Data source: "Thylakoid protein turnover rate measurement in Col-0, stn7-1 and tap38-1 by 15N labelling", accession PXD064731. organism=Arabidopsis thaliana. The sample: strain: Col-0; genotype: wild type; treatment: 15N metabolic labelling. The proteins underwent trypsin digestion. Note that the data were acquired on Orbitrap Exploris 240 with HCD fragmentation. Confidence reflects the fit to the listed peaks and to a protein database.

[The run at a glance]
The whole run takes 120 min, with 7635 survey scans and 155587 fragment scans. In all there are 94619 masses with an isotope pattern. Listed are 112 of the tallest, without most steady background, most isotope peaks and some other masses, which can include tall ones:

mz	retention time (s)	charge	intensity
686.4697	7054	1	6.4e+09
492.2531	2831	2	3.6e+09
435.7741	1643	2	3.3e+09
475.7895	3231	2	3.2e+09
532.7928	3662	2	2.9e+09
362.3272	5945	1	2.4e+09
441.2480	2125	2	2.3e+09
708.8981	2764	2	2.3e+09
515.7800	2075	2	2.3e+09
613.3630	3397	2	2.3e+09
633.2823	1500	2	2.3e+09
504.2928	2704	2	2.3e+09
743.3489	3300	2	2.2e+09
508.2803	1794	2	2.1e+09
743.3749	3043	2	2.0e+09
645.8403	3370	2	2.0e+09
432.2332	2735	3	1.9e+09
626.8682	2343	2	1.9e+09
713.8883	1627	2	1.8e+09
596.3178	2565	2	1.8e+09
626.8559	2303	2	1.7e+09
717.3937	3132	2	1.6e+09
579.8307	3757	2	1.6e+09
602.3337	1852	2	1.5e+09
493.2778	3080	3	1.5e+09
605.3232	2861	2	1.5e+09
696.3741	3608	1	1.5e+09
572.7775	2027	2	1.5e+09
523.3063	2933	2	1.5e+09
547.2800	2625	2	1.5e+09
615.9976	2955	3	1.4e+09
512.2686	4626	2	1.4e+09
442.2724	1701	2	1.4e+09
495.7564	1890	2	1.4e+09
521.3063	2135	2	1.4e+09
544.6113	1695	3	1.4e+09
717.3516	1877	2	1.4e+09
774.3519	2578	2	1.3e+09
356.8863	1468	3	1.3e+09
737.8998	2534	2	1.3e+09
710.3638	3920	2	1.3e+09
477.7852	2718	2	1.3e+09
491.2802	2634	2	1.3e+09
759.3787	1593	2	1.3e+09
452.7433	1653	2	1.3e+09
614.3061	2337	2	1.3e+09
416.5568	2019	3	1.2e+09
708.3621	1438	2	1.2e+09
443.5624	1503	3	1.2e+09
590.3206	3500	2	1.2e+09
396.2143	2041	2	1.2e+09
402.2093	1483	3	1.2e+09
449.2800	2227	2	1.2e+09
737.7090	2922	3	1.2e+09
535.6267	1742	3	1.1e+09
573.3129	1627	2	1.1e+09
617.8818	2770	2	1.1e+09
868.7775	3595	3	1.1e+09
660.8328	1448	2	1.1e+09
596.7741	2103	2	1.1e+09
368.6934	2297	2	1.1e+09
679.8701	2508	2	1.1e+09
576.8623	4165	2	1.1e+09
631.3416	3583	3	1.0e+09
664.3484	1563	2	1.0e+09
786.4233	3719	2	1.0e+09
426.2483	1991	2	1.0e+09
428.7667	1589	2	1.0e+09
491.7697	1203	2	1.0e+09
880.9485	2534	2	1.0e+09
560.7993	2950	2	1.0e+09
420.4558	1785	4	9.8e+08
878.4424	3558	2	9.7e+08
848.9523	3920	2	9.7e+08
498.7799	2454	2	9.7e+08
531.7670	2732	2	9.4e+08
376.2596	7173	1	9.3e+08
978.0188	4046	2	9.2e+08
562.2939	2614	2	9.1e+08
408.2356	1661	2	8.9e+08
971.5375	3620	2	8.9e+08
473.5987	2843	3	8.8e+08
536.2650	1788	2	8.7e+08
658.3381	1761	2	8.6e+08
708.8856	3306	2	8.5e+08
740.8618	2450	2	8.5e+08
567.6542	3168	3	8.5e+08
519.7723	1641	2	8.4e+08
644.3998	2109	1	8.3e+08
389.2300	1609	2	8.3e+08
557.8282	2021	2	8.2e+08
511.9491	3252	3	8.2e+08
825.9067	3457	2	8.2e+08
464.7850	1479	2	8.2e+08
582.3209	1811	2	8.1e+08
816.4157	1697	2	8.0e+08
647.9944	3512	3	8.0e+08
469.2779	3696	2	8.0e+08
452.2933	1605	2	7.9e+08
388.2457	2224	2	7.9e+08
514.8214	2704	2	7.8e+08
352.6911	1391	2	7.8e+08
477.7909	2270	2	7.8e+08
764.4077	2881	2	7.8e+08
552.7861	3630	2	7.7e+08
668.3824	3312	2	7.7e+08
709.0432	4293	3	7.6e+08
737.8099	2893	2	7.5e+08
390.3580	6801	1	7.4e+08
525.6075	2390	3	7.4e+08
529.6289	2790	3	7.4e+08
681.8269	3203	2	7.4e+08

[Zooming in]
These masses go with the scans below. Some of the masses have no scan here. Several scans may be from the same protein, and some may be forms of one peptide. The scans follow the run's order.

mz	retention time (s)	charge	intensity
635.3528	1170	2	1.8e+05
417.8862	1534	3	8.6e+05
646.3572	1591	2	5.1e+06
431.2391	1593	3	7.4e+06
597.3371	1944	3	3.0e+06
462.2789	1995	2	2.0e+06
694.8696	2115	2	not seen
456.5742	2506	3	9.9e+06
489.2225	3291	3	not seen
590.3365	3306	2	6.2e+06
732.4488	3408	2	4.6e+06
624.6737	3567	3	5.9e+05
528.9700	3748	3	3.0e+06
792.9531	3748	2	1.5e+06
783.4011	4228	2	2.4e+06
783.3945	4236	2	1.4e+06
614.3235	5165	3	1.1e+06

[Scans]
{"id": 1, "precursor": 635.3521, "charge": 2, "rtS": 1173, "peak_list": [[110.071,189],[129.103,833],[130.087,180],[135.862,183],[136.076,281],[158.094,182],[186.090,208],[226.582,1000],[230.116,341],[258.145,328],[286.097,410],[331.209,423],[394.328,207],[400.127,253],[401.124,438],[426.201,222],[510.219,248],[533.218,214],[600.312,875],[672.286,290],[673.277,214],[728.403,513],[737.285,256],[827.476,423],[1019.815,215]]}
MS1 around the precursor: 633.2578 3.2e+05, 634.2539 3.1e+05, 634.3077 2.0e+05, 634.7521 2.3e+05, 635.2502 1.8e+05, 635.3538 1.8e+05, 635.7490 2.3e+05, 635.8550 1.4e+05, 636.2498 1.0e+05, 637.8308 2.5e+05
Top hit: ANSGLVKPGDVGR
How sure: strong, 90%
From: Protein CHLORORESPIRATORY REDUCTION 42, chloroplastic (CRR42, F4K6X0)
Labelled peaks: y(3) (331.209) | y(6) (600.312) | y(7) (728.403) | y(8) (827.476) | b(2) (186.090) | b(5)-NH3 (426.201) | a(2) (158.094) | internal SGL (258.145)

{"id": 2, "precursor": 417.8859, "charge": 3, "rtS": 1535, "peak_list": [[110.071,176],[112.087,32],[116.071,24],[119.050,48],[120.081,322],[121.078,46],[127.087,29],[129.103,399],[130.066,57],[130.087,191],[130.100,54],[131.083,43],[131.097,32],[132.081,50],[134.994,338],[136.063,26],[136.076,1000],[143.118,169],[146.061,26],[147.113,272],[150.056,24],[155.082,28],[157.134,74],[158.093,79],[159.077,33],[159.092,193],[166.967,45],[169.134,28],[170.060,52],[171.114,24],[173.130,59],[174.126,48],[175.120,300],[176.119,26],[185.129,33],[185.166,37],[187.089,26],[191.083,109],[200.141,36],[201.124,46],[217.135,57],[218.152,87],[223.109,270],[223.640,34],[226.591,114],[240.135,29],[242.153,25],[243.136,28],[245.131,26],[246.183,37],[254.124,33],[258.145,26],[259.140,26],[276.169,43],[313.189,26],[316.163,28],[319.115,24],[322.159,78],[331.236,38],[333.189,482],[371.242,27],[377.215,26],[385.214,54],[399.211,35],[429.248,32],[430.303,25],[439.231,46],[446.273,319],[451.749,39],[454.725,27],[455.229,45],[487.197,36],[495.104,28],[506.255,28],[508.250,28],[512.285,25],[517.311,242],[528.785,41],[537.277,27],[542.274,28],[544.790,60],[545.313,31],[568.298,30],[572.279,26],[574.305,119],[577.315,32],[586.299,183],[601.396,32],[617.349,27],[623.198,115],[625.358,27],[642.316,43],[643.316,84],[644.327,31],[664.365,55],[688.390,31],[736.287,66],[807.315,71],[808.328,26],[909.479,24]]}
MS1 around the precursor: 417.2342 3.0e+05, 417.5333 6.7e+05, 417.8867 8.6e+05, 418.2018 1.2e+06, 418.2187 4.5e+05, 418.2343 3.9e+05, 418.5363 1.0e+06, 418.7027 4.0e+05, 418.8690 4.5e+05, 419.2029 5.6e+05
Top hit: YWNDKDVLAK
How sure: very strong, 99%
From: Ankyrin repeat domain-containing protein 2B (AKR2B, Q29Q26)
Labelled peaks: y(1) (147.113) | y(2) (218.152) | y(3) (331.236) | y(4) (430.303) | y(8)^2 (451.749) | y(9)^2 (544.790) | y(1)-H2O (129.103) | y(1)-NH3 (130.087) | y(2)-H2O (200.141) | y(2)-NH3 (201.124) | a(2) (322.159) | imm Y (136.076) | imm W (159.092)

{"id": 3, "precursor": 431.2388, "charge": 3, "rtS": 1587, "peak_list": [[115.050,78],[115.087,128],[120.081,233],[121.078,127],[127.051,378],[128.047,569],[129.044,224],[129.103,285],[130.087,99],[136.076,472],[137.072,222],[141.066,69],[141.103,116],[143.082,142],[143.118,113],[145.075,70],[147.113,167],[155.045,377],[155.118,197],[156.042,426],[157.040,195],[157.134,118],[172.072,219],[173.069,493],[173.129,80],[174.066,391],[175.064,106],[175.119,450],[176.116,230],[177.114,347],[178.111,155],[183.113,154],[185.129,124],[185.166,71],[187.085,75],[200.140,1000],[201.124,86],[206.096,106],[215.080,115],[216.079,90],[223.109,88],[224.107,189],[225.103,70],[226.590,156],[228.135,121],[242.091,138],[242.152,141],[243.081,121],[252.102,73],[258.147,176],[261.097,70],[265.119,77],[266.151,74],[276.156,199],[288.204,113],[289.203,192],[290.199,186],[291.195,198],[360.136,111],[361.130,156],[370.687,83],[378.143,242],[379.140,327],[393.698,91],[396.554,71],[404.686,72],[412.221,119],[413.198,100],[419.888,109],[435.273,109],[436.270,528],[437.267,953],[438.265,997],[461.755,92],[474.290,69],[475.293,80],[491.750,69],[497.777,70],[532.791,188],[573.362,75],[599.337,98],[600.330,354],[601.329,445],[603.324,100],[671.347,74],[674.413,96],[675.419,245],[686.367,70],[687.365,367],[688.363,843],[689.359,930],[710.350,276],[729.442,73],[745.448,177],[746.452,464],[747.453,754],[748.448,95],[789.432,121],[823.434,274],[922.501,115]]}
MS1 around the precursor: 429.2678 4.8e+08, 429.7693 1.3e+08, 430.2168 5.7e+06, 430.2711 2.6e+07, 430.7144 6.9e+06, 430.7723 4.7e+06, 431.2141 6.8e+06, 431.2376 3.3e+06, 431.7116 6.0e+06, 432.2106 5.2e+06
Top hit: NIAAVIYRDEK
How sure: strong, 90%
From: Protein HHL1, chloroplastic (HHL1, Q8LDL0)
Labelled peaks: y(1) (147.113) | y(2) (276.156) | y(5) (710.350) | y(6) (823.434) | y(6)^2 (412.221) | y(7) (922.501) | y(7)^2 (461.755) | y(9)^2 (532.791) | b(2) (228.135) | y(1)-H2O (129.103) | y(1)-NH3 (130.087) | y(2)-H2O (258.147) | a(2) (200.140) | imm Y (136.076)

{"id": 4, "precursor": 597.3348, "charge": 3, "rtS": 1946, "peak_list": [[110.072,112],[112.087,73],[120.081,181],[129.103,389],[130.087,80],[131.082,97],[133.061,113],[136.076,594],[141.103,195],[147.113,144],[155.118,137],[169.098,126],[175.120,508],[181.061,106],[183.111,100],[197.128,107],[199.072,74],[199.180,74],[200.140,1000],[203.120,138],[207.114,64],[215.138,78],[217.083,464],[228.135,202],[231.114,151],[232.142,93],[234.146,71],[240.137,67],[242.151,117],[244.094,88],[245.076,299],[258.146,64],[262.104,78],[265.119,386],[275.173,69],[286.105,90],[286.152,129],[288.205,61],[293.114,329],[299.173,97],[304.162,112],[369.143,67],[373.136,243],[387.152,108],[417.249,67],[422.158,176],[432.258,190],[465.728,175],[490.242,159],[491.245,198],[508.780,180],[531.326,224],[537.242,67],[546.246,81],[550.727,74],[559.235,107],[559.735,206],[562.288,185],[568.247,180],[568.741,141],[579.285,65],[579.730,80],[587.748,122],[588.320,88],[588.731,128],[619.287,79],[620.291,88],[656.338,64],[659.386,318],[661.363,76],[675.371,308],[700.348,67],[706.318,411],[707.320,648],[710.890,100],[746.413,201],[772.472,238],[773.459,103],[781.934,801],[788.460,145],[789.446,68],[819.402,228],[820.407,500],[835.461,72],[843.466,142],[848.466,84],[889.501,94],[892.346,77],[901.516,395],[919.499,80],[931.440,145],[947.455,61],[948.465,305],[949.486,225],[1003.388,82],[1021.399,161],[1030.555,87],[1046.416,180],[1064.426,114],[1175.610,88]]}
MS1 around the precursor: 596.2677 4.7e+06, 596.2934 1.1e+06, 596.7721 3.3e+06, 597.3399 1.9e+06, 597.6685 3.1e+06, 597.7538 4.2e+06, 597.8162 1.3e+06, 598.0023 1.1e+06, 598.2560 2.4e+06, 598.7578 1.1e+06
Compared with scan 3, the neutral mass is about 498.29 Da heavier. The peaks in common include scan 3's b(2) and y(1). Moved by the same mass, divided by the ion's charge: that scan's y(6)^2 to 661.363 (y(10)^2 here), y(7)^2 to 710.890 (y(11)^2 here), y(9)^2 to 781.934 (y(13)^2 here).
Top hit: NIAAVIYRDEKEIQK
How sure: very strong, 99%
From: Protein HHL1, chloroplastic (HHL1, Q8LDL0)
Labelled peaks: y(1) (147.113) | y(2) (275.173) | y(10)^2 (661.363) | y(11)^2 (710.890) | y(12)^2 (746.413) | y(13)^2 (781.934) | b(2) (228.135) | b(3) (299.173) | b(8) (901.516) | b(9)^2 (508.780) | y(1)-H2O (129.103) | y(1)-NH3 (130.087) | y(2)-NH3 (258.146) | a(2) (200.140) | internal AAV (242.151) | imm R-NH3 (112.087) | imm Y (136.076)
Further peaks fit a co-eluting peptide: YEELQVTVGR (2+), giving y(1) (175.120) | y(2) (232.142) | b(2) (293.114) | b(3) (422.158) | y(4) (432.258) | y(5) (531.326) | y(6) (659.386) | y(7) (772.472) | y(9) (1030.555)

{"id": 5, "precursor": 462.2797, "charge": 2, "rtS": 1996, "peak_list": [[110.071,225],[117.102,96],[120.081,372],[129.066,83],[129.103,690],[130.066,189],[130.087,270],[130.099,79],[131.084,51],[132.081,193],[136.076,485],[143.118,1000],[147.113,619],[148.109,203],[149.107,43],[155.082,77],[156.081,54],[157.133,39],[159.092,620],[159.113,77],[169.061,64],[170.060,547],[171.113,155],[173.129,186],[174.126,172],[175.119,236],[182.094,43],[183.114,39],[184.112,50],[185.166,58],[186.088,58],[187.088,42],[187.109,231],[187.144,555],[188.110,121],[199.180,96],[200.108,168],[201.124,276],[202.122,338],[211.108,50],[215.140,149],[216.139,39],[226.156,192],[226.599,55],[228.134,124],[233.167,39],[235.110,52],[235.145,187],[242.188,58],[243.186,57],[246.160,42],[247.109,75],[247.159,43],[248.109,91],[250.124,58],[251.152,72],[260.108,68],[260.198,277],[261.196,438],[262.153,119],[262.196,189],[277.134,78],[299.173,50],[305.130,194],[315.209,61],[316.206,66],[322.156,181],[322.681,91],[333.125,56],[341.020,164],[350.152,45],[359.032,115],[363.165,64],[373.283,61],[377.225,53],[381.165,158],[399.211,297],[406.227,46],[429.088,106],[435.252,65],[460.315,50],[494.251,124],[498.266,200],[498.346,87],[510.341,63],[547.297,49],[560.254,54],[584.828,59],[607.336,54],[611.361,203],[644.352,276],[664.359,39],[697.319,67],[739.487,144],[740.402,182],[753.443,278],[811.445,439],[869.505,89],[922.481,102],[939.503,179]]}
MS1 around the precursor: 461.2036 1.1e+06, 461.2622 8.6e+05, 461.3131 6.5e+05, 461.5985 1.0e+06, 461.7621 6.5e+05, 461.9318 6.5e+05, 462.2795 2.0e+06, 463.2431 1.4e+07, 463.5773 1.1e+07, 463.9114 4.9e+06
Top hit: GIGWHLLK
How sure: strong, 85%
From: GCN5-related N-acetyltransferase 5, chloroplastic (GNAT5, Q9LR91)
Labelled peaks: y(1) (147.113) | y(2) (260.198) | y(3) (373.283) | y(4) (510.341) | y(6) (753.443) | y(6)^2 (377.225) | b(2) (171.113) | b(3) (228.134) | b(6) (664.359) | y(1)-H2O (129.103) | y(1)-NH3 (130.087) | y(2)-H2O (242.188) | y(4)-NH3^2 (247.159) | a(2) (143.118) | internal IGWH (494.251) | imm H (110.071) | imm W (159.092)
Further peaks fit a co-eluting peptide: WYVQAELVHSR (3+), giving y(1) (175.119) | y(2) (262.153) | b(2) (350.152) | y(3) (399.211) | y(5) (611.361) | y(6) (740.402) | y(7) (811.445) | y(8) (939.503)

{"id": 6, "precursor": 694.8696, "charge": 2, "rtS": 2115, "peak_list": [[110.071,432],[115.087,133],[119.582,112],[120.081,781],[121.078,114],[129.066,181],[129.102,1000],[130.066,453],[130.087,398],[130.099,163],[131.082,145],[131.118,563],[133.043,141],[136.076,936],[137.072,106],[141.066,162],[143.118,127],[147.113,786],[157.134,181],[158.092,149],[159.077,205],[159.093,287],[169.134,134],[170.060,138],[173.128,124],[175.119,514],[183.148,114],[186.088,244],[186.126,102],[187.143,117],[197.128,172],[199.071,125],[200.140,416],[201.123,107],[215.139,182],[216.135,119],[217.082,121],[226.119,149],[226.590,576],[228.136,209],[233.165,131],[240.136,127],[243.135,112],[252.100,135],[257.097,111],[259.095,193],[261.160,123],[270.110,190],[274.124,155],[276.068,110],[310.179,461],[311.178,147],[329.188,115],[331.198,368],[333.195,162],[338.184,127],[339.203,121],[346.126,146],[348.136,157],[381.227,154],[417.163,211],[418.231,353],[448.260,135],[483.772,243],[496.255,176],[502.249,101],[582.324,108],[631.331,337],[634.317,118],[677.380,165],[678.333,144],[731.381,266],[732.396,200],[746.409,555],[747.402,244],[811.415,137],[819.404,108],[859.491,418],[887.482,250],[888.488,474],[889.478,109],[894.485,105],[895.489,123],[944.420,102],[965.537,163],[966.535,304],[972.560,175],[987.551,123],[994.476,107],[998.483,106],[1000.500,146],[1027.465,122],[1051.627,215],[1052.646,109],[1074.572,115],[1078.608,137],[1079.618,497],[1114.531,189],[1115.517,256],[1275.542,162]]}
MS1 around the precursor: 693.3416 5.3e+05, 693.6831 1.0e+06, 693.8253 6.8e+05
Top hit: ASEELISQISPSK
How sure: very strong, 99%
From: GCN5-related N-acetyltransferase 5, chloroplastic (GNAT5, Q9LR91)
Labelled peaks: y(1) (147.113) | y(3) (331.198) | y(4) (418.231) | y(7) (746.409) | y(8) (859.491) | b(2) (159.077) | b(4) (417.163) | y(1)-H2O (129.102) | y(1)-NH3 (130.087) | y(2)-H2O (216.135) | b(2)-H2O (141.066) | b(3)-H2O (270.110) | a(2) (131.082)

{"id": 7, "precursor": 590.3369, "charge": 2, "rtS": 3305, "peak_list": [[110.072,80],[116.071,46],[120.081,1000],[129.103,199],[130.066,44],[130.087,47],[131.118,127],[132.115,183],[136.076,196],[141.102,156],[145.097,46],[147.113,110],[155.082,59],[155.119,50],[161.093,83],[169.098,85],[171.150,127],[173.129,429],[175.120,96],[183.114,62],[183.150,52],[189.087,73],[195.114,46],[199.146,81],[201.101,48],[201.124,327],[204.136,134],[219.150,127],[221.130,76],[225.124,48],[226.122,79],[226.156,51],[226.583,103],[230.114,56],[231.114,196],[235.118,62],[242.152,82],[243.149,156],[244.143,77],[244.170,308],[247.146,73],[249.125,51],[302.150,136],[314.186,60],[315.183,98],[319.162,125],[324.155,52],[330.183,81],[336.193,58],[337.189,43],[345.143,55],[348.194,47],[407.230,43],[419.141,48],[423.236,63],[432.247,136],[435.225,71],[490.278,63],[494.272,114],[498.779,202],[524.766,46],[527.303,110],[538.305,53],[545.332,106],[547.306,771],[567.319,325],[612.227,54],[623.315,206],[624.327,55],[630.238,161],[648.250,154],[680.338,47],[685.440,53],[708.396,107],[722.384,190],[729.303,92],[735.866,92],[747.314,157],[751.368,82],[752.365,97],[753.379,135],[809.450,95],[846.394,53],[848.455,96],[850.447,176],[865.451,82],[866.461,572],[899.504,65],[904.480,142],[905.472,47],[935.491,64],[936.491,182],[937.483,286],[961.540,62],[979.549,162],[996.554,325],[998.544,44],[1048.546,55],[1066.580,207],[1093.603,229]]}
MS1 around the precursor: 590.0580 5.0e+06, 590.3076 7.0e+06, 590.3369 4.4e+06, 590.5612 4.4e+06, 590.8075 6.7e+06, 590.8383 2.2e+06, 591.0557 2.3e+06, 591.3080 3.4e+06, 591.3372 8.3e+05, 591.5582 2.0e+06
Top hit: LSIGTYLLDGK
How sure: very strong, 99%
From: Protein CHLORORESPIRATORY REDUCTION 42, chloroplastic (CRR42, F4K6X0)
Labelled peaks: y(1) (147.113) | y(2) (204.136) | y(3) (319.162) | y(4) (432.247) | y(5) (545.332) | y(6) (708.396) | y(7) (809.450) | y(8) (866.461) | y(9) (979.549) | y(9)^2 (490.278) | y(10) (1066.580) | b(2) (201.124) | y(1)-H2O (129.103) | y(1)-NH3 (130.087) | y(8)-H2O (848.455) | y(9)-H2O (961.540) | b(2)-H2O (183.114) | a(2) (173.129) | internal IGTY (435.225) | imm Y (136.076)

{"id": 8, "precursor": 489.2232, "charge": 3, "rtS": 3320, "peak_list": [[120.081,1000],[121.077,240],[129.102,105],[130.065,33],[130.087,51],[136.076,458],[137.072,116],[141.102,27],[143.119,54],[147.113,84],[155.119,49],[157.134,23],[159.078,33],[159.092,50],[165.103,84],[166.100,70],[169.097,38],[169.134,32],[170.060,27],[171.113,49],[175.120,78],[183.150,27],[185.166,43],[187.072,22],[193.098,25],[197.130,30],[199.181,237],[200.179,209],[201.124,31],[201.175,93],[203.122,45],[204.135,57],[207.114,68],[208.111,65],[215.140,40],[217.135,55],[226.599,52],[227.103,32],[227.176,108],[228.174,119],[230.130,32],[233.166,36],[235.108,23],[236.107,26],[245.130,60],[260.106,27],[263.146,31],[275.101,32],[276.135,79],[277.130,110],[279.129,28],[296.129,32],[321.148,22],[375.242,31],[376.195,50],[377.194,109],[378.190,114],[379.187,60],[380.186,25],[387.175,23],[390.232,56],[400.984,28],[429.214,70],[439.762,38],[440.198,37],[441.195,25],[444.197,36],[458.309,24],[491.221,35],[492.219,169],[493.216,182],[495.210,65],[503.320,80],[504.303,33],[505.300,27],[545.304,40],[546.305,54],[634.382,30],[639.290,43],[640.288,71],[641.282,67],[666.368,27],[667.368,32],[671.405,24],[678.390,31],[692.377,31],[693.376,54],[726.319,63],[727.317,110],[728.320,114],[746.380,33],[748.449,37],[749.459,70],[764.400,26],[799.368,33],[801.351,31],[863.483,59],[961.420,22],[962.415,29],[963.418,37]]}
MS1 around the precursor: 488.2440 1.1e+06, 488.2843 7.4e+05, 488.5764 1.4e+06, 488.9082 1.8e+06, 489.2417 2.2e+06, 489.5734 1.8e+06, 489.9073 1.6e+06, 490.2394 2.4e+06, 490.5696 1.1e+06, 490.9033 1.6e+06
Top hit: no reliable match

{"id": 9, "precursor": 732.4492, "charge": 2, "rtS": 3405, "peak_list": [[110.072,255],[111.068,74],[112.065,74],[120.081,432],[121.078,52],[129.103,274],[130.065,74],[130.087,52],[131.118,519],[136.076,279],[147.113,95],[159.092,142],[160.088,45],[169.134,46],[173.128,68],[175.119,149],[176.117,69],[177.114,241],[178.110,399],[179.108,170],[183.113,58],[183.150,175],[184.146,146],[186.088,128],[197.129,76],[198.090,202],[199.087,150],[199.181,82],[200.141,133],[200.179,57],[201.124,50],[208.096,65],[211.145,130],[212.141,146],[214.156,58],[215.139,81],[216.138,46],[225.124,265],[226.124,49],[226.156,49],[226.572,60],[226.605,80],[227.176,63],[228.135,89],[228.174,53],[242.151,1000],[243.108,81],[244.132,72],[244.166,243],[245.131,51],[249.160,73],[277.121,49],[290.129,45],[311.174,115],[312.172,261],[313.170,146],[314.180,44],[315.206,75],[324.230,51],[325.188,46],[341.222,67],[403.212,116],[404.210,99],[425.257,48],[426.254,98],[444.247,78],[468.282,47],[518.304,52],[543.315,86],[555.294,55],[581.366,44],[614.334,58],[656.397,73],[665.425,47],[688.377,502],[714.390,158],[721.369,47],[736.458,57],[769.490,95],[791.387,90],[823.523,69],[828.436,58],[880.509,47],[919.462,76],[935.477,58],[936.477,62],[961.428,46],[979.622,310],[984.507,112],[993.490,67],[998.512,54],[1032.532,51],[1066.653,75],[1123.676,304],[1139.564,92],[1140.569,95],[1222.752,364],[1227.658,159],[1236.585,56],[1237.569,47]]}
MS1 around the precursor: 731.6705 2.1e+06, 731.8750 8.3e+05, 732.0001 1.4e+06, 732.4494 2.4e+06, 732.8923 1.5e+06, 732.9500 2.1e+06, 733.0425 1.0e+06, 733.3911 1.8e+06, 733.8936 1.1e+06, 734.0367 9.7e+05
Top hit: LQVGSPIIIVEAPK
How sure: very strong, 99%
From: Protein CHLORORESPIRATORY REDUCTION 42, chloroplastic (CRR42, F4K6X0)
Labelled peaks: y(1) (147.113) | y(2) (244.166) | y(3) (315.206) | y(4) (444.247) | y(5) (543.315) | y(6) (656.397) | y(7) (769.490) | y(9) (979.622) | y(10) (1066.653) | y(11) (1123.676) | y(12) (1222.752) | b(2) (242.151) | b(3) (341.222) | y(1)-H2O (129.103) | y(1)-NH3 (130.087) | y(2)-H2O (226.156) | b(2)-NH3 (225.124) | a(2) (214.156) | internal VGS (244.132) | internal PII (324.230) | internal PIIIVE (665.425)

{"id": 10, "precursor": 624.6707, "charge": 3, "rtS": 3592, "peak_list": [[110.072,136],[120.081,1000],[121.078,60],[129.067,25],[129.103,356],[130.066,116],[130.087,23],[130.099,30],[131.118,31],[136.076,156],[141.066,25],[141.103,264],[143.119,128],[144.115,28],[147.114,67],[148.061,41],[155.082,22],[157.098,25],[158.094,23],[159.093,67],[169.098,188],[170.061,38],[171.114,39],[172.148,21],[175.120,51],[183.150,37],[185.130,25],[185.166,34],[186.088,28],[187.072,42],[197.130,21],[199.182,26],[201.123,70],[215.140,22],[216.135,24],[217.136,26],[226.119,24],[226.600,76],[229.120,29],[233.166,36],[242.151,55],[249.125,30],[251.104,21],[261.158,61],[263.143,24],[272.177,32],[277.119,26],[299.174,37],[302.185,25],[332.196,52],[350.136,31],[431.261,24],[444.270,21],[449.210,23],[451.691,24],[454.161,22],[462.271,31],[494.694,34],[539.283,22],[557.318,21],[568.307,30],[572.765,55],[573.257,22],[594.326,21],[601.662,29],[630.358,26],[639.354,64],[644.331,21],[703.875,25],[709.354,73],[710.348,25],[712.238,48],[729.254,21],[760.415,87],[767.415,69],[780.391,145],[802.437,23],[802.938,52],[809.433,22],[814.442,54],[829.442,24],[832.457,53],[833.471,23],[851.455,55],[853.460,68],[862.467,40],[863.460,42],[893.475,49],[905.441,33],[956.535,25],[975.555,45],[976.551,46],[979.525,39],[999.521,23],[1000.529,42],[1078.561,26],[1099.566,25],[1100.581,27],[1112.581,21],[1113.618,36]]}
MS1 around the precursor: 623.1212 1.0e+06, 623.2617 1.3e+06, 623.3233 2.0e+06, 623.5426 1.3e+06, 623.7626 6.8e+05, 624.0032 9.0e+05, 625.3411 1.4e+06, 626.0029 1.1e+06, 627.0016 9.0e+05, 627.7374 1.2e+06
Top hit: GIKPSFTTFLADYVANK
How sure: very strong, 99%
From: At5g02050 (At5g02050, Q9LZM6)
Labelled peaks: y(1) (147.114) | y(2) (261.158) | y(3) (332.196) | y(4) (431.261) | y(4)^2 (216.135) | y(5) (594.326) | y(6) (709.354) | y(7) (780.391) | y(8) (893.475) | y(15)^2 (851.455) | b(2) (171.114) | b(5)^2 (242.151) | b(6) (630.358) | b(8) (832.457) | b(9) (979.525) | b(16)^2 (863.460) | y(1)-H2O (129.103) | y(1)-NH3 (130.087) | b(3)-H2O^2 (141.103) | b(8)-H2O (814.442) | a(2) (143.119) | internal AN-CO (158.094) | internal LA (185.130) | internal AN (186.088) | internal AD (187.072) | internal FT (249.125) | internal YV (263.143) | internal ADY (350.136) | imm F (120.081) | imm Y (136.076)

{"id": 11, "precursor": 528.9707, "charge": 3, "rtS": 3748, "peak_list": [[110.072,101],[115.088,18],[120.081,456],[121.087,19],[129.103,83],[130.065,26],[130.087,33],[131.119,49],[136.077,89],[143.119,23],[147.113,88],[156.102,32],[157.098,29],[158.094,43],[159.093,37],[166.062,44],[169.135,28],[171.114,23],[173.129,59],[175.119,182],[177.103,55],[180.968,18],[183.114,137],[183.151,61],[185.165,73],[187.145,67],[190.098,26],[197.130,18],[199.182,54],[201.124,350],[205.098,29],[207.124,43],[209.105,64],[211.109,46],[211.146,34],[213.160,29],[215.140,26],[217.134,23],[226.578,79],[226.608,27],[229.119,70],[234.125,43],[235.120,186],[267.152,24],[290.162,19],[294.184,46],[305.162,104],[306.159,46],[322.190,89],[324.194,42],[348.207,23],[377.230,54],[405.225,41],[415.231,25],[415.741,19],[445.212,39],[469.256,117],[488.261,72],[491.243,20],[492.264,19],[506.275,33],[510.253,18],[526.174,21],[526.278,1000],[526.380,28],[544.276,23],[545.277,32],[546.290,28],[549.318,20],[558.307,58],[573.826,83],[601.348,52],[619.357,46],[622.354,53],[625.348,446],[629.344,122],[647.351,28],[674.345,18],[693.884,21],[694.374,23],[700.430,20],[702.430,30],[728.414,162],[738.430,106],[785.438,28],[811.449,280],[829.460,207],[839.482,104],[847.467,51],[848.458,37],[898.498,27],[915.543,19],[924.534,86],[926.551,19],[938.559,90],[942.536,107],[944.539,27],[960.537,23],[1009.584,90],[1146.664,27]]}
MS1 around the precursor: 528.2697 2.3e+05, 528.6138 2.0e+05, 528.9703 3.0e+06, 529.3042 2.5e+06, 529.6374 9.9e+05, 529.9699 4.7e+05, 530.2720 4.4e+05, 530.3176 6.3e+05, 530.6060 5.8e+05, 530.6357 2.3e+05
Top hit: EVLPHAVTLVGFFR
How sure: very strong, 99%
From: GCN5-related N-acetyltransferase 5, chloroplastic (GNAT5, Q9LR91)
Labelled peaks: y(1) (175.119) | y(2) (322.190) | y(3) (469.256) | y(4) (526.278) | y(5) (625.348) | y(6) (738.430) | y(7) (839.482) | y(9) (1009.584) | y(10)^2 (573.826) | y(11)^2 (622.354) | b(2) (229.119) | b(6) (647.351) | b(8) (847.467) | y(1)-NH3 (158.094) | y(2)-NH3 (305.162) | b(2)-H2O (211.109) | b(3)-H2O (324.194) | b(5)-H2O (558.307) | b(6)-H2O (629.344) | b(8)-H2O (829.460) | b(8)-H2O^2 (415.231) | b(9)-H2O (942.536) | a(2) (201.124) | a(6) (619.357) | internal VG-CO (129.103) | internal AV-CO (143.119) | internal VG (157.098) | internal AV (171.114) | internal GF-CO (177.103) | internal LP-CO (183.151) | internal VL-CO (185.165) | internal TL-CO (187.145) | internal TL-H2O (197.130) | internal GF (205.098) | internal PH-CO (207.124) | internal HA (209.105) | internal LP (211.146) | internal VL (213.160) | internal TL (215.140) | internal PH (235.120) | internal PHAV (405.225) | internal PHAVT (506.275) | imm H (110.072) | imm F (120.081)

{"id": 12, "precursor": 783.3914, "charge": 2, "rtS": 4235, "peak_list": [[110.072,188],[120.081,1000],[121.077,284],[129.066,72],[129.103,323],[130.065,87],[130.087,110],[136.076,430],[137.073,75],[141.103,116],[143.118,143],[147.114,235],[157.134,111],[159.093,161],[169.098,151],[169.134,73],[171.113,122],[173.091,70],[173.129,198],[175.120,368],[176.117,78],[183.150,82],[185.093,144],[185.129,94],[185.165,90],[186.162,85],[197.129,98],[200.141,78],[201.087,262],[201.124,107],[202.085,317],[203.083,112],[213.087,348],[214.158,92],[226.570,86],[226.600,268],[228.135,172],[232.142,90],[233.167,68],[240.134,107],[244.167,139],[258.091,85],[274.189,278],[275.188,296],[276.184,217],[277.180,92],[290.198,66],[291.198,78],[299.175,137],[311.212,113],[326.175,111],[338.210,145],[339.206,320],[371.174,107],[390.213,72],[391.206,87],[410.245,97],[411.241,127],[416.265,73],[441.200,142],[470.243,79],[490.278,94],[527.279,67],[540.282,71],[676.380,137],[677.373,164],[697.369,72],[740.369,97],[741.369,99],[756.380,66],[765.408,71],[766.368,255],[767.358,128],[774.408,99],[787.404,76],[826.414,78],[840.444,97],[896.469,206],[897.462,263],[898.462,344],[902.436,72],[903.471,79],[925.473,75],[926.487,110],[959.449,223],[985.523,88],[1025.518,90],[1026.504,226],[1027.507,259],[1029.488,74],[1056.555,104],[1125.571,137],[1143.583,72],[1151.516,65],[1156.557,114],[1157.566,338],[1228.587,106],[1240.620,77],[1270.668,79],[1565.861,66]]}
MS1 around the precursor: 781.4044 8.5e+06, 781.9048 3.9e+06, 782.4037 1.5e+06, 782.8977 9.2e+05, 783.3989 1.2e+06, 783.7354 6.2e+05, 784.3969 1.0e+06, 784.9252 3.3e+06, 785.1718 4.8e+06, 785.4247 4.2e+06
Top hit: VPEDVREEHDKGR
How sure: strong, 90%
From: Pre-mRNA-processing protein 40B (PRP40B, F4JCC1)
Labelled peaks: y(1) (175.120) | y(2) (232.142) | y(6) (741.369) | y(8) (1026.504) | y(9) (1125.571) | y(10) (1240.620) | b(2) (197.129) | b(3) (326.175) | b(4) (441.200) | a(2) (169.134) | imm H (110.072) | y(8) iso1 (1027.507)

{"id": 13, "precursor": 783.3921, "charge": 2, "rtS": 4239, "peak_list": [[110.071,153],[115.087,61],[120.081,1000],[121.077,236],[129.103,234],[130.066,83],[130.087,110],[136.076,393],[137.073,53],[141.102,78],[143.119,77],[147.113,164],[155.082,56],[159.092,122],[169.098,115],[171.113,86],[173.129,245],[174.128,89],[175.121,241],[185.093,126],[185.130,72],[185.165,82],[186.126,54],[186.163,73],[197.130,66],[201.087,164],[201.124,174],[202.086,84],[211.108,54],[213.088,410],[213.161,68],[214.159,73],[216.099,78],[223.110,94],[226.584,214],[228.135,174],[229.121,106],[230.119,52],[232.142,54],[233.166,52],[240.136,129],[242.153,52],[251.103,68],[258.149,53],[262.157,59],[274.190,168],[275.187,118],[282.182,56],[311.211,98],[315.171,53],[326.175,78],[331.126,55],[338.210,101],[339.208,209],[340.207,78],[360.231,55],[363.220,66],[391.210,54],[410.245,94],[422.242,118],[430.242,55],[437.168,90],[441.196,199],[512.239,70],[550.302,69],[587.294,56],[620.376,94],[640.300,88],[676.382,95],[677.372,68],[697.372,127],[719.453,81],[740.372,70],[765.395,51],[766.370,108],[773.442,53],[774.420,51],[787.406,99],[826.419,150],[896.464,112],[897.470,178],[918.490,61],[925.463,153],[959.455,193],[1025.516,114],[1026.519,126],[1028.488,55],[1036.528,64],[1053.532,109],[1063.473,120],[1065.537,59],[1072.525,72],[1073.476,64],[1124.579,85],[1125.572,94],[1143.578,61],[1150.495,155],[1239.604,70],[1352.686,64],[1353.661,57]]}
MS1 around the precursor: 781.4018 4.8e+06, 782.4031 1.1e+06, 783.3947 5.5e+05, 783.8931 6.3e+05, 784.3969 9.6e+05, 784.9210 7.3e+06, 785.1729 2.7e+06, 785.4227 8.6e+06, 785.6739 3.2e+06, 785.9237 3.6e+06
Same precursor as scan 12 and at about the same time. Recurring here: that scan's b(2), b(3), b(4), y(1), y(2), y(8) and y(9).
Top hit: VPEDVREEHDKGR
How sure: moderate, 70%
From: Pre-mRNA-processing protein 40B (PRP40B, F4JCC1), if the peptide is right
Labelled peaks: y(1) (175.121) | y(2) (232.142) | y(3) (360.231) | y(8) (1026.519) | y(9) (1125.572) | b(2) (197.130) | b(3) (326.175) | b(4) (441.196) | imm H (110.071)

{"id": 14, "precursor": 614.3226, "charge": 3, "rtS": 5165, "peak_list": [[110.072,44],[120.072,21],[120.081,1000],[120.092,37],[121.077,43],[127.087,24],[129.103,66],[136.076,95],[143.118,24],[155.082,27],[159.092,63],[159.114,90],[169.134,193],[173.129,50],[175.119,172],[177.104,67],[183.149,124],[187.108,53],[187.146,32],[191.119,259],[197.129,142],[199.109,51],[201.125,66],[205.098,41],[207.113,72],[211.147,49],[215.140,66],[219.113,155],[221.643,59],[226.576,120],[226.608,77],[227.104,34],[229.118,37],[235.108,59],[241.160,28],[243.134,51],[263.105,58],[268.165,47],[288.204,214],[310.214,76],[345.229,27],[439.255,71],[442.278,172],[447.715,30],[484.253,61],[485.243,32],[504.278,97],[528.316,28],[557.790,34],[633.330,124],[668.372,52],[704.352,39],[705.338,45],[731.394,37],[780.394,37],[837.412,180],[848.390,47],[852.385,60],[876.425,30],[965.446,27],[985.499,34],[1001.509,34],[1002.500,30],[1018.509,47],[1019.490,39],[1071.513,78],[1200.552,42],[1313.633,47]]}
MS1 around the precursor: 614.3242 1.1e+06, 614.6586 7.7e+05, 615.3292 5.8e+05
Top hit: AFLPVIESFGFETDLR
How sure: very strong, 99%
From: 110 kDa U5 small nuclear ribonucleoprotein component CLO (CLO, Q9LNC5) (or a close relative)
Labelled peaks: y(1) (175.119) | y(2) (288.204) | y(4) (504.278) | y(5) (633.330) | y(6) (780.394) | y(7) (837.412) | y(9) (1071.513) | y(10) (1200.552) | y(11) (1313.633) | b(2) (219.113) | b(5) (528.316) | a(2) (191.119) | internal PV-CO (169.134) | internal FG-CO (177.104) | internal LP-CO (183.149) | internal PV (197.129) | internal DL-CO (201.125) | internal FG (205.098) | internal SF-CO (207.113) | internal LP (211.147) | internal IE-CO (215.140) | internal DL (229.118) | internal SF (235.108) | internal IE (243.134) | internal LPV (310.214) | internal PVIE (439.255) | imm F (120.081)

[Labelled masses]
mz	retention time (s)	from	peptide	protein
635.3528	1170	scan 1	ANSGLVKPGDVGR	CRR42
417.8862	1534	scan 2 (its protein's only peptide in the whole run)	YWNDKDVLAK	AKR2B (rests on one peptide)
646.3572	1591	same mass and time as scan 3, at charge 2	NIAAVIYRDEK	HHL1
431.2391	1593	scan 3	NIAAVIYRDEK	HHL1
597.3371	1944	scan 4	NIAAVIYRDEKEIQK	HHL1
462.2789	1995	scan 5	GIGWHLLK	GNAT5
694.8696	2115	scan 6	ASEELISQISPSK	GNAT5
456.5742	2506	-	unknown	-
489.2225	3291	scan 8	unknown	-
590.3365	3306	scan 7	LSIGTYLLDGK	CRR42
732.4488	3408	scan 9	LQVGSPIIIVEAPK	CRR42
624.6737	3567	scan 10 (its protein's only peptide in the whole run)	GIKPSFTTFLADYVANK	At5g02050 (Q9LZM6) (rests on one peptide)
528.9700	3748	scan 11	EVLPHAVTLVGFFR	GNAT5
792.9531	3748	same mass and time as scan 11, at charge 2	EVLPHAVTLVGFFR	GNAT5
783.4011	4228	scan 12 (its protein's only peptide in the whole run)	VPEDVREEHDKGR	PRP40B (rests on one peptide)
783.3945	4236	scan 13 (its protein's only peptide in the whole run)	VPEDVREEHDKGR (uncertain)	PRP40B, if the peptide is right (rests on one peptide)
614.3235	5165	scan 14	AFLPVIESFGFETDLR	CLO (or a close relative)

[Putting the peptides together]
- Scans 1, 7 and 9: 3 peptides of Protein CHLORORESPIRATORY REDUCTION 42, chloroplastic (CRR42, F4K6X0). These scans cover residues 46-59, 72-84 and 98-108 of its 121 residues.
- Scans 3 and 4: 2 peptides of Protein HHL1, chloroplastic (HHL1, Q8LDL0). These scans cover residues 130-144 of its 231 residues.
- Scans 5, 6 and 11: 3 peptides of GCN5-related N-acetyltransferase 5, chloroplastic (GNAT5, Q9LR91). These scans cover residues 157-170 and 228-248 of its 319 residues.